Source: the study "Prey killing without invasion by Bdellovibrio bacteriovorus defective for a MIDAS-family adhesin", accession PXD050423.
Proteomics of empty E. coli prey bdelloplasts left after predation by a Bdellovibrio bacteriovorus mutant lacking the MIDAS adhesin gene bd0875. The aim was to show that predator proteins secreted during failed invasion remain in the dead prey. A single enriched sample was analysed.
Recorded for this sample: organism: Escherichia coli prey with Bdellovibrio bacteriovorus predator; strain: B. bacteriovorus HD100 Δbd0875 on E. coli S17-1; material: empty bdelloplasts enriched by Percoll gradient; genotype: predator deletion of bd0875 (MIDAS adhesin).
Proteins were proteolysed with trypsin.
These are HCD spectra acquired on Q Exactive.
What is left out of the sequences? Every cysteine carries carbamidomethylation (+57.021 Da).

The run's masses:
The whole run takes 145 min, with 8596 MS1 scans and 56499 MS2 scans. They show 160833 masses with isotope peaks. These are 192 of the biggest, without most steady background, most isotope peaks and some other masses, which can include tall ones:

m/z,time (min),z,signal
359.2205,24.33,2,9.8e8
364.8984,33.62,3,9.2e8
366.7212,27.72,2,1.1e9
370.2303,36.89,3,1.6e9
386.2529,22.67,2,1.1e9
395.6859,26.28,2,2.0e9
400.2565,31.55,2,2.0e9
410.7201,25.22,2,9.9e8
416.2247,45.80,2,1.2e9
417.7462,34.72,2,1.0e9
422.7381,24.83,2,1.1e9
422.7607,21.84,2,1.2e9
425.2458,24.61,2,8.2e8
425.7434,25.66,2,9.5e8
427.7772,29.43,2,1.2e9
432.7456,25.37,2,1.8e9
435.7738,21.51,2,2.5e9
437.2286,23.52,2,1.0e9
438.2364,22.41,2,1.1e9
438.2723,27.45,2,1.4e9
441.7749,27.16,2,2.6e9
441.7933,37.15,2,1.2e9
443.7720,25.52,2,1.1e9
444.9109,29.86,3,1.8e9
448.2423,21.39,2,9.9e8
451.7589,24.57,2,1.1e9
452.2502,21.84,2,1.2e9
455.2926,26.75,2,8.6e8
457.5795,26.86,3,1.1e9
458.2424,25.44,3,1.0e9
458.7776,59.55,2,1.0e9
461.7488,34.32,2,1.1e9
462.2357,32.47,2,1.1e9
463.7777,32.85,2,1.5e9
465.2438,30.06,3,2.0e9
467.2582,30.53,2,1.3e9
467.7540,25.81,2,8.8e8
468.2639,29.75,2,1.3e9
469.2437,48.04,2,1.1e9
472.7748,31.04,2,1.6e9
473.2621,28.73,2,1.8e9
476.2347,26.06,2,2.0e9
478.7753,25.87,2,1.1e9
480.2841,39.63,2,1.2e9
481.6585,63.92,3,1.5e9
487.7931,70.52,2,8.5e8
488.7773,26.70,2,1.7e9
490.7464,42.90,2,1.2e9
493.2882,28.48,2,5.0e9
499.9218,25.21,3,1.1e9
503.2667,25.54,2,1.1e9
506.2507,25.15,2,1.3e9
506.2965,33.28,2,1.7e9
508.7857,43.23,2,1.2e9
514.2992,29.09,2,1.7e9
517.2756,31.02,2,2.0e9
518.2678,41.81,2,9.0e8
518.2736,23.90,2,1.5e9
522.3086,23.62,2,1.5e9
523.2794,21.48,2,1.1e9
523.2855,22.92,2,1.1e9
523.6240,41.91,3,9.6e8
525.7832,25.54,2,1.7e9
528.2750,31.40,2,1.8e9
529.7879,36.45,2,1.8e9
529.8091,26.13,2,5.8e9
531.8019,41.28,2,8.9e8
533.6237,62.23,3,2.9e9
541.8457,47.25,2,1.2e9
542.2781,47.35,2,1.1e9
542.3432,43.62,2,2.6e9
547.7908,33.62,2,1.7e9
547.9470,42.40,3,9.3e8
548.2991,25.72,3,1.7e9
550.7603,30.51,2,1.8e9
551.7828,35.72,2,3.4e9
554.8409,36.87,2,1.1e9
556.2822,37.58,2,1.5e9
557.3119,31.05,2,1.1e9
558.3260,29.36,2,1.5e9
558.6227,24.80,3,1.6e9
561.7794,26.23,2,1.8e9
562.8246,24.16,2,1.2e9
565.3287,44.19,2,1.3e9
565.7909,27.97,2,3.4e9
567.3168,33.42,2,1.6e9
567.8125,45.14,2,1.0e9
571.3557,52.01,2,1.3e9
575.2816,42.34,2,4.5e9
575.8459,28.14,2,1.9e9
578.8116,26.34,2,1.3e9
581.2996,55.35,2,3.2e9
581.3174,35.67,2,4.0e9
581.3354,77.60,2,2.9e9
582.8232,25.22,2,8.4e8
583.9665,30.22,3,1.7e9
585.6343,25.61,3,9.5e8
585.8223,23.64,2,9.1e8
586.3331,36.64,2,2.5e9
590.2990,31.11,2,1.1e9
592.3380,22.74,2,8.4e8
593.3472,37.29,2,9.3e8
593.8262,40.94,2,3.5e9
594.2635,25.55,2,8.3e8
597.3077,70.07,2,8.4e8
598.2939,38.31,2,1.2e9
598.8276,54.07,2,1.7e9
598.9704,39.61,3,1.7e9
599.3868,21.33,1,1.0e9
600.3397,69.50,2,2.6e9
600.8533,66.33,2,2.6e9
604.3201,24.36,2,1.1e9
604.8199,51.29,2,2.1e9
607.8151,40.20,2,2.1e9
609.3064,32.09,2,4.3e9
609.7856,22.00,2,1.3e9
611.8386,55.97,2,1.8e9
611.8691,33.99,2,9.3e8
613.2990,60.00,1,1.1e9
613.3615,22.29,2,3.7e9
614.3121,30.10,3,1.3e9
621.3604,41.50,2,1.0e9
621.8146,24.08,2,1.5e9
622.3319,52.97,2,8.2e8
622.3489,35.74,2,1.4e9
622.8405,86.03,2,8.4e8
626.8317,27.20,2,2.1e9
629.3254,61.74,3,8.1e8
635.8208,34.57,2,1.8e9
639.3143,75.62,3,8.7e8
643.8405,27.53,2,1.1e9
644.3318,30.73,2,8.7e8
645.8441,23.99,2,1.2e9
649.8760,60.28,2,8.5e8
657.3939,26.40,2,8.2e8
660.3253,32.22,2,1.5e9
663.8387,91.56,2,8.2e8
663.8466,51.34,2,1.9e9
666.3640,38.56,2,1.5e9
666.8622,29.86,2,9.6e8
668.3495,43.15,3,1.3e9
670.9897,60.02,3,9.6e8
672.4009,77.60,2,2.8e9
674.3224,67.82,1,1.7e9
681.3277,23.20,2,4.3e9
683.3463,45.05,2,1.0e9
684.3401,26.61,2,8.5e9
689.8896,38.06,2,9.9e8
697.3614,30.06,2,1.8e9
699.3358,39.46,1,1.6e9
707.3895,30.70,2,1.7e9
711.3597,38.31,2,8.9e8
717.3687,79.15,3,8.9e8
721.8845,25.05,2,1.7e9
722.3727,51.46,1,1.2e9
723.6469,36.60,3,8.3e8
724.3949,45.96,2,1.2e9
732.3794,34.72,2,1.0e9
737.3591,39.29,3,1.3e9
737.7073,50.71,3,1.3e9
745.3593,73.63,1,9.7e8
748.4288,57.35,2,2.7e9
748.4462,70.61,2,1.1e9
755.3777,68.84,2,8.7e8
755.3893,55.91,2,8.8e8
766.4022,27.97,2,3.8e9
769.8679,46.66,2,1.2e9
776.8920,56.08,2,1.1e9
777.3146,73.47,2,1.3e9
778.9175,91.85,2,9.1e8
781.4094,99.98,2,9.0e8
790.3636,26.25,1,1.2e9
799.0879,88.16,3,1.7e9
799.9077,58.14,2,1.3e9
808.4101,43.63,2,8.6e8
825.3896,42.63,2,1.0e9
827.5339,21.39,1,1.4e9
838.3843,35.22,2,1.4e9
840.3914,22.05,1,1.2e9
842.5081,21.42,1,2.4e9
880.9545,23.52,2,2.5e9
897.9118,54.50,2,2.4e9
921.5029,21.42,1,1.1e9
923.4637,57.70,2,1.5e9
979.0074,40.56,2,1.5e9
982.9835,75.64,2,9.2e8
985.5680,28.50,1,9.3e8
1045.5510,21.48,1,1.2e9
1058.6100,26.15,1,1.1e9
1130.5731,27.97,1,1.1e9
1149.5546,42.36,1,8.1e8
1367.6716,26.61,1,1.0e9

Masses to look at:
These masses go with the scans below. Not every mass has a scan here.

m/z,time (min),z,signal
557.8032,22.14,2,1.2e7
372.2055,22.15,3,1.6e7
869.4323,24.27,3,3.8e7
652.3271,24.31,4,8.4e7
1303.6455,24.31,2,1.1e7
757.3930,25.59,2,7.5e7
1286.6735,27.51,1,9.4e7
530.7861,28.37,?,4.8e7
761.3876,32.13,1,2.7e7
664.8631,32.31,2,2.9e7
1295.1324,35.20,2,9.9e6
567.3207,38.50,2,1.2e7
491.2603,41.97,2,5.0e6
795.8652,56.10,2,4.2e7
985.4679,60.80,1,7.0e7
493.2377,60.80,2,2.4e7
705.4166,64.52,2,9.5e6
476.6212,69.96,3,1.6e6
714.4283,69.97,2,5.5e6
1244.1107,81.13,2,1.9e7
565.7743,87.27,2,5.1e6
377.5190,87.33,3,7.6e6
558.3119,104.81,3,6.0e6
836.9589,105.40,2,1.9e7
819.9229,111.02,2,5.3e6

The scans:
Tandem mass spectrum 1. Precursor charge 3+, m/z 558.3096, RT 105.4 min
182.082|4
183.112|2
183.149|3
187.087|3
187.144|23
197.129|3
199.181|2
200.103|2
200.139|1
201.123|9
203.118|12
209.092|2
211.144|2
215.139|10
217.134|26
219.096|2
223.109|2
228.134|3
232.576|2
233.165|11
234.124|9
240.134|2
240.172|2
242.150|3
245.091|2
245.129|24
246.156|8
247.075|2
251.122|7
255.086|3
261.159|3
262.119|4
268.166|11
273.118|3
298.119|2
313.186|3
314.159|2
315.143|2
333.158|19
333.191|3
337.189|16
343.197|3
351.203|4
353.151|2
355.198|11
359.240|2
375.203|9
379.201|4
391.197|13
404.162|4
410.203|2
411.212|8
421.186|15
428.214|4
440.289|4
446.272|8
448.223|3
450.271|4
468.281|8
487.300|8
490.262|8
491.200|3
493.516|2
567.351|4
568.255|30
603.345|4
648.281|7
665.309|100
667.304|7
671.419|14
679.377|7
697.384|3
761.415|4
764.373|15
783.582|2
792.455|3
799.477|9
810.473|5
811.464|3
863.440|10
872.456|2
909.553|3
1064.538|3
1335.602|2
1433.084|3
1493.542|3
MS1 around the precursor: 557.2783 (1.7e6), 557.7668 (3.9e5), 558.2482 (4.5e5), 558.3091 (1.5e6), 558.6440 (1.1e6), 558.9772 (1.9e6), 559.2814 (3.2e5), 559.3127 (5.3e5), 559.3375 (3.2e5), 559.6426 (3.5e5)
Best candidate: TLQPGLSLVVPFMDR, near certain
Marked peaks: 421.186 = y3+, 568.255 = y4+, 665.309 = y5+, 333.158 = y5++, 764.373 = y6+, 863.440 = y7+, 215.139 = b2+, 343.197 = b3+, 697.384 = b7+, 810.473 = b8+, 273.118 = y2-NH3+, 404.162 = y3-NH3+, 648.281 = y5-NH3+, 197.129 = b2-H2O+, 679.377 = b7-H2O+, 792.455 = b8-H2O+, 187.144 = a2+, 183.112 = int LS-H2O, 201.123 = int LS, 217.134 = int PF-CO, 242.150 = int LQ, 245.129 = int PF, 247.075 = int MD, 268.166 = int PGL, 355.198 = int PGLS, 468.281 = int PGLSL, 567.351 = int PGLSLV

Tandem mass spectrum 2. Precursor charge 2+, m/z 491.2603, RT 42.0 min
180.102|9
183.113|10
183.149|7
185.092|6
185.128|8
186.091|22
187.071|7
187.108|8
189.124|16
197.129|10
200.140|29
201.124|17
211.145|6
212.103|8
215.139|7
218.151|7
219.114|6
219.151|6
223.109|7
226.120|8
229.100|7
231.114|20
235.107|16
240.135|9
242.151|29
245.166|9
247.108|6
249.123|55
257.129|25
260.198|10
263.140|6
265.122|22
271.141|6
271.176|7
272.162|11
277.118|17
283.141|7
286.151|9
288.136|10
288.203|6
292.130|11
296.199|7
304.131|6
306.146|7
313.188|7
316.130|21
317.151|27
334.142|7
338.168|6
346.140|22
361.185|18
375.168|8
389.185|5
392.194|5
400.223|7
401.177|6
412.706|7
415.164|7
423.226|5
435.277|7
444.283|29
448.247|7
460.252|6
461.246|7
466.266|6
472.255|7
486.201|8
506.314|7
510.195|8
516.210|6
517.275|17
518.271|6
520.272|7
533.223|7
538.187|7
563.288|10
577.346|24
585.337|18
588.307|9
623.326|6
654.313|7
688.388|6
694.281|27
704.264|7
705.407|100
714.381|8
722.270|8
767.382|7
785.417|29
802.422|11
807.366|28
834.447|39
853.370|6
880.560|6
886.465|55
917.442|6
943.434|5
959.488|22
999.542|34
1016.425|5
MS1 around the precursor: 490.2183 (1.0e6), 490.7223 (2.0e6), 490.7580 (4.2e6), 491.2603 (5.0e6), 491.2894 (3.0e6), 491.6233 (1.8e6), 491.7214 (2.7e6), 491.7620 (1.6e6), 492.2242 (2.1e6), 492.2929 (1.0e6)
Best candidate: FEGAAAFLR, near certain
Marked peaks: 288.203 = y2+, 435.277 = y3+, 506.314 = y4+, 577.346 = y5+, 705.407 = y7+, 834.447 = y8+, 277.118 = b2+, 334.142 = b3+, 271.176 = y2-NH3+, 688.388 = y7-NH3+, 316.130 = b3-H2O+, 249.123 = a2+, 306.146 = a3+, 271.141 = int GAAA, 361.185 = int AAAF

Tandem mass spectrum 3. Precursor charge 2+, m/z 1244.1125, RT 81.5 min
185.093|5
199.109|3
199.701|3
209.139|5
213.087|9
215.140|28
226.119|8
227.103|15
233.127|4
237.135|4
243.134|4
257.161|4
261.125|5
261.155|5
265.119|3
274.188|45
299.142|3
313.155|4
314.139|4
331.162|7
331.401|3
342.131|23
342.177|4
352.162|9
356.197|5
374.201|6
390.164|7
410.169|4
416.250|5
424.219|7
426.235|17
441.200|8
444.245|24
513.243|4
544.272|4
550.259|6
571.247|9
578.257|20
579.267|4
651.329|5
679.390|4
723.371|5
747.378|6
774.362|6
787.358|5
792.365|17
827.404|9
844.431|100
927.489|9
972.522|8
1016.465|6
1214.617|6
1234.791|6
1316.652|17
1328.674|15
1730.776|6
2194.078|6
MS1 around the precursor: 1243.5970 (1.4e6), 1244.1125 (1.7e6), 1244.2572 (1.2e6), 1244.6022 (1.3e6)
Best candidate: SDKLPEYTPDVNQLYDALYNK isolated at M+1, likely
Marked peaks: 261.155 = y2+, 424.219 = y3+, 723.371 = y6+, 827.404 = y14++, 331.162 = b3+, 444.245 = b4+, 313.155 = b3-H2O+, 314.139 = b3-NH3+, 426.235 = b4-H2O+, 416.250 = a4+

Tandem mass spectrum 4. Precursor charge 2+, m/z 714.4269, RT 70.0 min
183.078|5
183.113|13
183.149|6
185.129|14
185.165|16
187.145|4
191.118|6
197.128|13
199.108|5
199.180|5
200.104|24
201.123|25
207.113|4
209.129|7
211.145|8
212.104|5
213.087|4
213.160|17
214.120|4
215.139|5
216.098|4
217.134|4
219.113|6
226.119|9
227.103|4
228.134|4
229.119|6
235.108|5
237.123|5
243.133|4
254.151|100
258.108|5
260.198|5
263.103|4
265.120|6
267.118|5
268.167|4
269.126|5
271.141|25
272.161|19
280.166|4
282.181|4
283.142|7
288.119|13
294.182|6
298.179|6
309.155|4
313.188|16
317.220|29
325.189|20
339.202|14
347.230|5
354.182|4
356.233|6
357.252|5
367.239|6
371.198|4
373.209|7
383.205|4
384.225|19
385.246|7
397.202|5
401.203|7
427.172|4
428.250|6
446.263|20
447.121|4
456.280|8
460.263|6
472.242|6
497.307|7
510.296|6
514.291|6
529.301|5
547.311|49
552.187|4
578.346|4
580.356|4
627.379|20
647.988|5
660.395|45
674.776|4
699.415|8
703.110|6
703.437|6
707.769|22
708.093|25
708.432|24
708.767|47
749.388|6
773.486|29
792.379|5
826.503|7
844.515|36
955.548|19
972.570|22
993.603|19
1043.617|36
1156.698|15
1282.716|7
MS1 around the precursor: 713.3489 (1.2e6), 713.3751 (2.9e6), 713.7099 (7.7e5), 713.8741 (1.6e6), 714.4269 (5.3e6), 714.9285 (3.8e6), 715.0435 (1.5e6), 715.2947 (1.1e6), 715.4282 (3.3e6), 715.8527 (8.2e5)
Best candidate: ATVLAQAIITEGLK, near certain
Marked peaks: 260.198 = y2+, 317.220 = y3+, 446.263 = y4+, 547.311 = y5+, 660.395 = y6+, 773.486 = y7+, 844.515 = y8+, 972.570 = y9+, 1043.617 = y10+, 1156.698 = y11+, 272.161 = b3+, 385.246 = b4+, 456.280 = b5+, 428.250 = y4-H2O+, 529.301 = y5-H2O+, 826.503 = y8-H2O+, 955.548 = y9-NH3+, 254.151 = b3-H2O+, 367.239 = b4-H2O+, 357.252 = a4+, 271.141 = int AQA, 288.119 = int TEG, 313.188 = int LAQ, 384.225 = int LAQA, 401.203 = int ITEG

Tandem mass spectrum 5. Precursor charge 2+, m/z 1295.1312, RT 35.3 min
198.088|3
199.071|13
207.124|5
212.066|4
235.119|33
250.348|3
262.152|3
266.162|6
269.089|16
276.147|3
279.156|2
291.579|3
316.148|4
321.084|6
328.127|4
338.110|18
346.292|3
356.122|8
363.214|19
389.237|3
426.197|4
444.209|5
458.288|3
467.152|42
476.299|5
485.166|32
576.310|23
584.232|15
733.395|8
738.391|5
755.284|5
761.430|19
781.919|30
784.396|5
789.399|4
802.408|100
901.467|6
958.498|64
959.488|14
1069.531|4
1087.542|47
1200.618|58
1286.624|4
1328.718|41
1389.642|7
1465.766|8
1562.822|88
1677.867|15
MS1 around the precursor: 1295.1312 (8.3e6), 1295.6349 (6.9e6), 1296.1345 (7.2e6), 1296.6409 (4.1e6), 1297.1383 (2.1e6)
Best candidate: N(-17.03)NGSEVQSLDPHKIEGVPESNISR, long shot or NN(-17.03)GSEVQSLDPHKIEGVPESNISR, long shot
Marked peaks, taking the likeliest candidate: 262.152 = y2+, 576.310 = y5+, 802.408 = y7+, 901.467 = y8+, 958.498 = y9+, 1087.542 = y10+, 1200.618 = y11+, 1328.718 = y12+, 1465.766 = y13+, 733.395 = y13++, 1562.822 = y14+, 781.919 = y14++, 1677.867 = y15+, 212.066 = b2+, 269.089 = b3+, 356.122 = b4+, 485.166 = b5+, 584.232 = b6+, 1389.642 = b13+, 784.396 = y7-H2O+, 1069.531 = y10-H2O+, 338.110 = b4-H2O+, 467.152 = b5-H2O+, 328.127 = a4+, 1286.624 = parent-NH3++, 207.124 = int PH-CO, 235.119 = int PH, 266.162 = int HK, 316.148 = int SEV, 363.214 = int PHK, 444.209 = int SEVQ, 476.299 = int PHKI

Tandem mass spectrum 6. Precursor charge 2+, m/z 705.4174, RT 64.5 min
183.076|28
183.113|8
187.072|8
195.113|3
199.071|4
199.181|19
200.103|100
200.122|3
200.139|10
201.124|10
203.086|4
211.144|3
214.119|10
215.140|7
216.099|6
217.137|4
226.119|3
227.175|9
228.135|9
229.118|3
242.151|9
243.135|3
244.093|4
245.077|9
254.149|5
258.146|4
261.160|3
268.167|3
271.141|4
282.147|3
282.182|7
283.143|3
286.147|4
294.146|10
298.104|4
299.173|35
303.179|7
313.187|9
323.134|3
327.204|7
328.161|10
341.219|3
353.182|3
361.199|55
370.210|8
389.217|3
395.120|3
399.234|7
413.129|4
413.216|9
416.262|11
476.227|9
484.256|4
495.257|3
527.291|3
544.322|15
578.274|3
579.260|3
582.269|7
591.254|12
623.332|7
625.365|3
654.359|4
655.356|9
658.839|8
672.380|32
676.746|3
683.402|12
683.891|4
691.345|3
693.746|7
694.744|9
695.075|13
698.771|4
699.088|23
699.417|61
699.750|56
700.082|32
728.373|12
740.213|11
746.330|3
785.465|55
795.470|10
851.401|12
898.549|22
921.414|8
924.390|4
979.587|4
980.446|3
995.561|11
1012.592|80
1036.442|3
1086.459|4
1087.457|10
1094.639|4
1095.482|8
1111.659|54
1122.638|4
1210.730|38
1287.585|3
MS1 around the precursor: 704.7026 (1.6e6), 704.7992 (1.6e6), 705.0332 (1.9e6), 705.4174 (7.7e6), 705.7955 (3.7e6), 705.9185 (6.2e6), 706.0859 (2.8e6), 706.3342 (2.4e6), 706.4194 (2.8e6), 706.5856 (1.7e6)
Best candidate: AQVVNLLQQLQR, near certain
Marked peaks: 303.179 = y2+, 416.262 = y3+, 544.322 = y4+, 672.380 = y5+, 785.465 = y6+, 898.549 = y7+, 1012.592 = y8+, 1111.659 = y9+, 1210.730 = y10+, 200.103 = b2+, 299.173 = b3+, 625.365 = b6+, 399.234 = y3-NH3+, 527.291 = y4-NH3+, 655.356 = y5-NH3+, 995.561 = y8-NH3+, 1094.639 = y9-NH3+, 183.076 = b2-NH3+, 282.147 = b3-NH3+, 495.257 = b5-NH3+, 199.181 = int LL-CO, 200.139 = int QV-CO, 214.119 = int VN, 227.175 = int LL, 228.135 = int QV, 242.151 = int LQ, 313.187 = int VVN, 327.204 = int QVV, 341.219 = int NLL, 370.210 = int LQQ

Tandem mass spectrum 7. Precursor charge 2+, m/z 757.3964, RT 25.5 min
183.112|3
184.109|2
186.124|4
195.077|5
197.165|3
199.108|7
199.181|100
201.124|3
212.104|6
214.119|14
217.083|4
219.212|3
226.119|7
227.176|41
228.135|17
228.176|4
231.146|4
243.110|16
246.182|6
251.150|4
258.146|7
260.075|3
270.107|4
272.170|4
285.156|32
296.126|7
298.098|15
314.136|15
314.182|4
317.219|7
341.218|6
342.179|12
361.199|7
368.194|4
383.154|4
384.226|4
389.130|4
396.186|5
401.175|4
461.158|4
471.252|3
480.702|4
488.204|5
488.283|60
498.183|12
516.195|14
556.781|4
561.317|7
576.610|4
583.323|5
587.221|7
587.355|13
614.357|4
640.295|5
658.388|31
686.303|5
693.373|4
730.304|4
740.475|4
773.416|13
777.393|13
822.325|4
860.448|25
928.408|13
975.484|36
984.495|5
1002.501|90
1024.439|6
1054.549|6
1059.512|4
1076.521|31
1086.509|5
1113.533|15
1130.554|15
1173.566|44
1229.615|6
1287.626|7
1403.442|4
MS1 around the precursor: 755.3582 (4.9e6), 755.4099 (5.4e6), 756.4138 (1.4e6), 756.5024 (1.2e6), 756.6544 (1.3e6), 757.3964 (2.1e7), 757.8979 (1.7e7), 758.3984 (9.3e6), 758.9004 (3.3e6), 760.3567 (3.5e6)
Best candidate: LINPTDSDAVGNAVK, near certain
Marked peaks: 246.182 = y2+, 317.219 = y3+, 488.283 = y5+, 587.355 = y6+, 658.388 = y7+, 773.416 = y8+, 860.448 = y9+, 975.484 = y10+, 1076.521 = y11+, 1173.566 = y12+, 1287.626 = y13+, 227.176 = b2+, 341.218 = b3+, 471.252 = y5-NH3+, 199.181 = a2+, 184.109 = int NP-CO, 199.108 = int PT, 212.104 = int NP, 217.083 = int TD, 228.135 = int IN, 243.110 = int GNA, 285.156 = int NAV, 296.126 = int PTD-H2O, 314.136 = int PTD, 342.179 = int AVGN, 389.130 = int DSDA, 516.195 = int PTDSD

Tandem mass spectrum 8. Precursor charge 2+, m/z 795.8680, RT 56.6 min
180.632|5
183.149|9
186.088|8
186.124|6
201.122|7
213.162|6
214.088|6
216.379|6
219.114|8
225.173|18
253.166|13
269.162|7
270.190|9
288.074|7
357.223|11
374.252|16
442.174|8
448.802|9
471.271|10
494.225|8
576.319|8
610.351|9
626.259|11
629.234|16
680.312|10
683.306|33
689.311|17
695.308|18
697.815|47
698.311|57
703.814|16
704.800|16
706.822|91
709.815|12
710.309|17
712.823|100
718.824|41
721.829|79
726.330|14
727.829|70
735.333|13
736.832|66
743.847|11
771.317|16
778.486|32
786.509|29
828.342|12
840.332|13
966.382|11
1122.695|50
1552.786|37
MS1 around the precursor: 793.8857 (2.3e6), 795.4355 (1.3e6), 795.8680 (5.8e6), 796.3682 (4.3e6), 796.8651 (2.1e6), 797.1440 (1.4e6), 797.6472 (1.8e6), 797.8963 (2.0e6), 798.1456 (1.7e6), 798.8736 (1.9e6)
Best candidate: none found

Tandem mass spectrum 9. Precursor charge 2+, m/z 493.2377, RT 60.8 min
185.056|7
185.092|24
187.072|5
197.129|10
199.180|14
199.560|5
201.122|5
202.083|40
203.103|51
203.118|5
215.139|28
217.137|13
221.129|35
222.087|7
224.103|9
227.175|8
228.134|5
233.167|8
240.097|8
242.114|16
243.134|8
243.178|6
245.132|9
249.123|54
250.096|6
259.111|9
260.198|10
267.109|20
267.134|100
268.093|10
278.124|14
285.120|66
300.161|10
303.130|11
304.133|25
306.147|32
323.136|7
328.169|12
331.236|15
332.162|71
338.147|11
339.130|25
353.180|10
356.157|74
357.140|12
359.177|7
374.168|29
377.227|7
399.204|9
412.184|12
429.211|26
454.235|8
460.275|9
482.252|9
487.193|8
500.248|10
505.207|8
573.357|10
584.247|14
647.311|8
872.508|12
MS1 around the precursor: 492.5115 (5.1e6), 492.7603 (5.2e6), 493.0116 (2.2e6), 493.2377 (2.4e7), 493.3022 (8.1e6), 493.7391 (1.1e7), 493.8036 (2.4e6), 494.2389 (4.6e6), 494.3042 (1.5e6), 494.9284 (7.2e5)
Best candidate: NSTAMLTTF, near certain
Marked peaks: 267.134 = y2+, 202.083 = b2+, 303.130 = b3+, 374.168 = b4+, 505.207 = b5+, 249.123 = y2-H2O+, 185.056 = b2-NH3+, 285.120 = b3-H2O+, 356.157 = b4-H2O+, 357.140 = b4-NH3+, 487.193 = b5-H2O+, 304.133 = int TAM

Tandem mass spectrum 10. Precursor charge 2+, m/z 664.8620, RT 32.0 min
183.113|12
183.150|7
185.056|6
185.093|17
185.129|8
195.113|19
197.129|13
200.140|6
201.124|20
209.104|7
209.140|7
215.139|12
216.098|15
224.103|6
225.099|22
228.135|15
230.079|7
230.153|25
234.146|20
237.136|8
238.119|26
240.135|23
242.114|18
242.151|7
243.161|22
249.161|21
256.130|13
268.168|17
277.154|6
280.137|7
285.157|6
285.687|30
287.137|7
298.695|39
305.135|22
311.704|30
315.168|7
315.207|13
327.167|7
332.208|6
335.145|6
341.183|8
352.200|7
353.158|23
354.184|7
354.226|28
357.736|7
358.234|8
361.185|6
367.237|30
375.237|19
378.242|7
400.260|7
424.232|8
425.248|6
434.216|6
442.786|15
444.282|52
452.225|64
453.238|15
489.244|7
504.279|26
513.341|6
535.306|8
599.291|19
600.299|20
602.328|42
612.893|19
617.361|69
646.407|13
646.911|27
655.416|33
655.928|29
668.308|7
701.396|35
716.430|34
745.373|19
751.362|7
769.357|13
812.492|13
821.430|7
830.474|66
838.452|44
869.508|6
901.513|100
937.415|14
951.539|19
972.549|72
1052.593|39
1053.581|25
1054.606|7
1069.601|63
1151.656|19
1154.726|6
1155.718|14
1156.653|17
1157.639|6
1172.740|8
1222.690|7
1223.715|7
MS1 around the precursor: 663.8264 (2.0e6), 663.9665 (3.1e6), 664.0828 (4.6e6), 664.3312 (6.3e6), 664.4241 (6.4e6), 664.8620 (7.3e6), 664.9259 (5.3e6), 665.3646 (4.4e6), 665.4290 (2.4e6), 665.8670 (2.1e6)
Best candidate: ATSPAANVLETVR, near certain
Marked peaks: 375.237 = y3+, 504.279 = y4+, 617.361 = y5+, 716.430 = y6+, 830.474 = y7+, 901.513 = y8+, 972.549 = y9+, 1069.601 = y10+, 535.306 = y10++, 242.114 = b3-H2O+, 238.119 = int SPA-H2O, 240.135 = int PAA, 256.130 = int SPA, 285.157 = int ANV, 327.167 = int SPAA

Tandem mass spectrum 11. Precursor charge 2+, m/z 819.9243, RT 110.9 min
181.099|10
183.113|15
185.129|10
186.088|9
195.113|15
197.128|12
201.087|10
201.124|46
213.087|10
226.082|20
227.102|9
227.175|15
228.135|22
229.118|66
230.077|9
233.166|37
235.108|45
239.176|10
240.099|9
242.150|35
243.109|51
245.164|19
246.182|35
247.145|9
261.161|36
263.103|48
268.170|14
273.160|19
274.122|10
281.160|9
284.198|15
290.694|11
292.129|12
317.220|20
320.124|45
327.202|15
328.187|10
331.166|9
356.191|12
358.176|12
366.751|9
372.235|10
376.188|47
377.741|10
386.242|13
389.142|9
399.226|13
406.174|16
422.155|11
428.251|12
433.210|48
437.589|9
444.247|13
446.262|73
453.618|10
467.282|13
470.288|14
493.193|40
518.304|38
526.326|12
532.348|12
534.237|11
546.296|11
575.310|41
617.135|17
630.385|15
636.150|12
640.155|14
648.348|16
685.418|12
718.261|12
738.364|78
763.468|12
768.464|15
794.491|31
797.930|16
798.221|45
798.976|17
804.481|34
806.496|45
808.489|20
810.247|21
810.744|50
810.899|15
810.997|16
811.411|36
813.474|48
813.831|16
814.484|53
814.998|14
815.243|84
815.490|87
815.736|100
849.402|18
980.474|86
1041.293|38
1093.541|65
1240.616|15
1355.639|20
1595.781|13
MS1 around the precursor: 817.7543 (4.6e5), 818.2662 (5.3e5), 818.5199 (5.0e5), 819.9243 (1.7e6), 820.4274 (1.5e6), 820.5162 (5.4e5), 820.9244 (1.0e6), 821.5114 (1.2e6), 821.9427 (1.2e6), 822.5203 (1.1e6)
Best candidate: GIIDFLNQYEEAVK, near certain
Marked peaks: 246.182 = y2+, 317.220 = y3+, 446.262 = y4+, 575.310 = y5+, 738.364 = y6+, 980.474 = y8+, 1093.541 = y9+, 1240.616 = y10+, 1355.639 = y11+, 284.198 = b3+, 399.226 = b4+, 546.296 = b5+, 428.251 = y4-H2O+, 849.402 = y7-NH3+, 811.411 = parent-NH3++, 376.188 = int IDF, 406.174 = int NQY, 422.155 = int YEE, 493.193 = int YEEA

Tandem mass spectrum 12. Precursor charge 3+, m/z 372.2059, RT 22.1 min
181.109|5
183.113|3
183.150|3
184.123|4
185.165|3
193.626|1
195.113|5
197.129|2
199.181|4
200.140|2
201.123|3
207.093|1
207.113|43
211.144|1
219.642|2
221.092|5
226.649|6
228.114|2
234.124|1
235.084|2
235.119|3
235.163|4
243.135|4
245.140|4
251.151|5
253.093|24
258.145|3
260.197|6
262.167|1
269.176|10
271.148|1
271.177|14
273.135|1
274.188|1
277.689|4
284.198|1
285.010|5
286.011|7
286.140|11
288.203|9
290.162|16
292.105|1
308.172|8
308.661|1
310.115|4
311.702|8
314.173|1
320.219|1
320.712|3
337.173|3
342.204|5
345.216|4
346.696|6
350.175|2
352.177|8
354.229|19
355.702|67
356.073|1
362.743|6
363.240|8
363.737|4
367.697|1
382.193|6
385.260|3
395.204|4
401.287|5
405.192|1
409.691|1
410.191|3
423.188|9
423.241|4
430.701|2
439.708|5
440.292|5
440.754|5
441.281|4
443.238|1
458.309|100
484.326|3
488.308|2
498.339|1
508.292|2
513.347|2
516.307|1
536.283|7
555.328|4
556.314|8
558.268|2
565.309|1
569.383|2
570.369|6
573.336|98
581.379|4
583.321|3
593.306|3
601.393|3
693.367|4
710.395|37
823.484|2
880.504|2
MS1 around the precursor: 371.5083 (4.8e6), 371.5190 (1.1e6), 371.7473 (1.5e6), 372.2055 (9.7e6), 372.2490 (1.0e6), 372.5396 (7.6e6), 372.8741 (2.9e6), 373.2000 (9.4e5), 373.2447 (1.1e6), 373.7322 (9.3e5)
Best candidate: AYGIHDGLLR, near certain
Marked peaks: 288.203 = y2+, 401.287 = y3+, 458.309 = y4+, 573.336 = y5+, 710.395 = y6+, 355.702 = y6++, 823.484 = y7+, 880.504 = y8+, 440.754 = y8++, 271.177 = y2-NH3+, 441.281 = y4-NH3+, 555.328 = y5-H2O+, 556.314 = y5-NH3+, 693.367 = y6-NH3+, 346.696 = y6-H2O++, 207.113 = a2+, 221.092 = int YG, 251.151 = int IH, 253.093 = int HD, 284.198 = int GLL, 286.140 = int DGL, 308.172 = int GIH, 310.115 = int HDG

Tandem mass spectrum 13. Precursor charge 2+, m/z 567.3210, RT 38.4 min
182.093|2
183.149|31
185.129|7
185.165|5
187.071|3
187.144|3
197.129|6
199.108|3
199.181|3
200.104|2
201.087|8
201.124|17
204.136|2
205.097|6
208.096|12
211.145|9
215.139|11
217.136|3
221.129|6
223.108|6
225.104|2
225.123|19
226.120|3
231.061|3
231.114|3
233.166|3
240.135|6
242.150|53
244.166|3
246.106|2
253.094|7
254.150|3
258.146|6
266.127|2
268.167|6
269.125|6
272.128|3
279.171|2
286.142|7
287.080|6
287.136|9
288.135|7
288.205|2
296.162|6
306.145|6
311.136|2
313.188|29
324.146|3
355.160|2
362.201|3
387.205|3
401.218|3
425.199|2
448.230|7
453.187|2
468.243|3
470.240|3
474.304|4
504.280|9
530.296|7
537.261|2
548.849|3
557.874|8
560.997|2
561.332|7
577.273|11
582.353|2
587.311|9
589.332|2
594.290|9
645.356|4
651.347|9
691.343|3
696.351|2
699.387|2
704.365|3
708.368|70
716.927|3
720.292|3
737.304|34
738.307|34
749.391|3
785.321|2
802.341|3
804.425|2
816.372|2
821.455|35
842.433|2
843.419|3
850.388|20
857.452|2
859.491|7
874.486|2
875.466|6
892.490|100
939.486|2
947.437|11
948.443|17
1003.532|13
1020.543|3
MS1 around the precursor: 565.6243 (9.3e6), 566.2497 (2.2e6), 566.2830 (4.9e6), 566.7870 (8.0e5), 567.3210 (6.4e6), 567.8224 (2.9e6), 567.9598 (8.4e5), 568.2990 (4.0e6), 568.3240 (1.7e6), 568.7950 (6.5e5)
Best candidate: LQAIGFTVER, near certain
Marked peaks: 504.280 = y4+, 651.347 = y5+, 708.368 = y6+, 821.455 = y7+, 892.490 = y8+, 1020.543 = y9+, 242.150 = b2+, 313.188 = b3+, 287.136 = y2-NH3+, 691.343 = y6-NH3+, 804.425 = y7-NH3+, 874.486 = y8-H2O+, 875.466 = y8-NH3+, 1003.532 = y9-NH3+, 225.123 = b2-NH3+, 296.162 = b3-NH3+, 185.129 = int AI, 200.104 = int QA, 201.124 = int TV, 205.097 = int GF, 288.135 = int GFT-H2O, 306.145 = int GFT

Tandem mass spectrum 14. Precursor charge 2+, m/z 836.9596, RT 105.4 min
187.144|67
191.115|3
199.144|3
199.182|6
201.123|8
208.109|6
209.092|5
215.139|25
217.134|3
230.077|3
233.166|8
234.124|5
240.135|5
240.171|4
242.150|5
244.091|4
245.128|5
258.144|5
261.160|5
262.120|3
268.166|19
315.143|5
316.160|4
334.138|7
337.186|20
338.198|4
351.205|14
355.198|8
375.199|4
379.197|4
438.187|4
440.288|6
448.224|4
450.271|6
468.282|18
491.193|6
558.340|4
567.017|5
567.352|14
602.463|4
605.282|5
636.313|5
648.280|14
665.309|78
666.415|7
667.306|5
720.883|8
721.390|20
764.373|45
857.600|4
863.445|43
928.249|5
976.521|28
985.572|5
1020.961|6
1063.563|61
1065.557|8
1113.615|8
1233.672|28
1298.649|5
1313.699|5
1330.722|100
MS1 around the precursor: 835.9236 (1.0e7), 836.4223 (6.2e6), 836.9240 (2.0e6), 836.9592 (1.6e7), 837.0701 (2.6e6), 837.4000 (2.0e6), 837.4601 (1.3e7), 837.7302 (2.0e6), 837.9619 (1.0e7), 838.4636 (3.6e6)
The same neutral mass as scan 1, in a different charge state and at about the same time. The peaks in common include that scan's b2+, y5+, y6+ and y7+.
Best candidate: TLQPGLSLVVPFMDR, near certain
Marked peaks: 665.309 = y5+, 764.373 = y6+, 863.445 = y7+, 976.521 = y8+, 1063.563 = y9+, 1233.672 = y11+, 1330.722 = y12+, 215.139 = b2+, 648.280 = y5-NH3+, 1313.699 = y12-NH3+, 720.883 = y13-H2O++, 187.144 = a2+, 199.144 = int VV, 201.123 = int LS, 217.134 = int PF-CO, 240.135 = int GLS-H2O, 242.150 = int LQ, 245.128 = int PF, 258.144 = int GLS, 268.166 = int PGL, 355.198 = int PGLS, 468.282 = int PGLSL, 491.193 = int PFMD, 567.352 = int PGLSLV

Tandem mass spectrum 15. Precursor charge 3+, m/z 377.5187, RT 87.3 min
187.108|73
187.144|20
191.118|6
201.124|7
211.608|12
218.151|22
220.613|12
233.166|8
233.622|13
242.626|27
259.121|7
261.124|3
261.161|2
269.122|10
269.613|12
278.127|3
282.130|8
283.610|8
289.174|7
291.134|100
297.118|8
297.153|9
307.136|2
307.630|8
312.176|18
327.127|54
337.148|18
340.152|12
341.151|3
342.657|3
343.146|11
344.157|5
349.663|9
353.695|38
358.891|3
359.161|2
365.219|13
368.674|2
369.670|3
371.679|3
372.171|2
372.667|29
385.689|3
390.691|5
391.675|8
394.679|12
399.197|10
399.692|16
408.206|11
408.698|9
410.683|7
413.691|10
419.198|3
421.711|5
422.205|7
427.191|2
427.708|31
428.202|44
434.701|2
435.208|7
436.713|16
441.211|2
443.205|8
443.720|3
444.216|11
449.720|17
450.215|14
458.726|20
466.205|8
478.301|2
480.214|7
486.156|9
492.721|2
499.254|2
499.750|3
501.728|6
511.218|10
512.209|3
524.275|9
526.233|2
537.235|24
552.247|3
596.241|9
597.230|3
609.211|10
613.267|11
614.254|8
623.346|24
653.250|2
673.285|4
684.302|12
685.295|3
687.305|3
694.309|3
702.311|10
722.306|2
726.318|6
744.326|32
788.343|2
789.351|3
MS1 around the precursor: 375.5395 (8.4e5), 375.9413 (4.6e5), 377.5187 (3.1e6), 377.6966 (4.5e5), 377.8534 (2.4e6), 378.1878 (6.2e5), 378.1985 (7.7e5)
Best candidate: DVTIADLFAK, carrying a calcium ion in place of two protons (+37.947 Da) at an undetermined site, very likely
Marked peaks: 218.151 = y2+, 365.219 = y3+, 478.301 = y4+, 702.311 = y6+, 408.206 = y7++, 458.726 = y8++, 653.250 = b6+, 201.124 = y2-NH3+, 613.267 = y5-H2O+, 614.254 = y5-NH3+, 307.136 = y5-H2O++, 307.630 = y5-NH3++, 684.302 = y6-H2O+, 685.295 = y6-NH3+, 342.657 = y6-H2O++, 343.146 = y6-NH3++, 399.197 = y7-H2O++, 399.692 = y7-NH3++, 449.720 = y8-H2O++, 450.215 = y8-NH3++, 499.254 = y9-H2O++, 499.750 = y9-NH3++, 187.108 = a2+

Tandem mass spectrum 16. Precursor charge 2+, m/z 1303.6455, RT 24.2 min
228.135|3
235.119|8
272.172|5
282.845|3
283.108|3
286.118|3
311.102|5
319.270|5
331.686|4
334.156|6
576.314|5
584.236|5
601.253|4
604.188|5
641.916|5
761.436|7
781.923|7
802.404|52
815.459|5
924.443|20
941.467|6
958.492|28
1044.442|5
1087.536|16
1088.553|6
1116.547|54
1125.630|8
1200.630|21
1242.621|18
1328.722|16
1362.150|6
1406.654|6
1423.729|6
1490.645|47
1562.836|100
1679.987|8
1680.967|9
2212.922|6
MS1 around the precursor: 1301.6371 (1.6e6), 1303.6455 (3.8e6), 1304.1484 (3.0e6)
Best candidate: NNGSEVQSLDPHKIEGVPESNISR, very likely
Marked peaks: 576.314 = y5+, 802.404 = y7+, 958.492 = y9+, 1087.536 = y10+, 1200.630 = y11+, 1328.722 = y12+, 1562.836 = y14+, 781.923 = y14++, 286.118 = b3+, 601.253 = b6+, 1044.442 = b10+, 1406.654 = b13+, 1116.547 = b21++, 941.467 = y9-NH3+, 584.236 = b6-NH3+, 228.135 = int VQ, 235.119 = int PH

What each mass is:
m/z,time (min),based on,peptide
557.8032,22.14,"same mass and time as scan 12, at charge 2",AYGIHDGLLR
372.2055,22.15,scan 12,AYGIHDGLLR
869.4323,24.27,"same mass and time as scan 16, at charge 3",NNGSEVQSLDPHKIEGVPESNISR
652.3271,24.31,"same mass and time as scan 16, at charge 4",NNGSEVQSLDPHKIEGVPESNISR
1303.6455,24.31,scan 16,NNGSEVQSLDPHKIEGVPESNISR
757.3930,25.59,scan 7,LINPTDSDAVGNAVK
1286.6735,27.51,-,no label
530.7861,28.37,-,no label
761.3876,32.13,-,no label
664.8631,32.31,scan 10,ATSPAANVLETVR
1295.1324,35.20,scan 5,N(-17.03)NGSEVQSLDPHKIEGVPESNISR (only a guess)
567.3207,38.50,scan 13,LQAIGFTVER
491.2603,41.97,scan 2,FEGAAAFLR
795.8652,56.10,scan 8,no label
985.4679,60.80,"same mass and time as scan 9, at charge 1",NSTAMLTTF
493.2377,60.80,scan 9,NSTAMLTTF
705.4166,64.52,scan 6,AQVVNLLQQLQR
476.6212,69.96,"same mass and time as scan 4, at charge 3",ATVLAQAIITEGLK
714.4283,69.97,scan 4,ATVLAQAIITEGLK
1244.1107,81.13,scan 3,SDKLPEYTPDVNQLYDALYNK isolated at M+1 (uncertain)
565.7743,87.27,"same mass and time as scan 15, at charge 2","DVTIADLFAK plus a calcium ion in place of two protons (+37.947 Da), site not determined"
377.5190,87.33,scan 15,"DVTIADLFAK plus a calcium ion in place of two protons (+37.947 Da), site not determined"
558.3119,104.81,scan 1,TLQPGLSLVVPFMDR
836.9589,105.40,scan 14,TLQPGLSLVVPFMDR
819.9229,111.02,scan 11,GIIDFLNQYEEAVK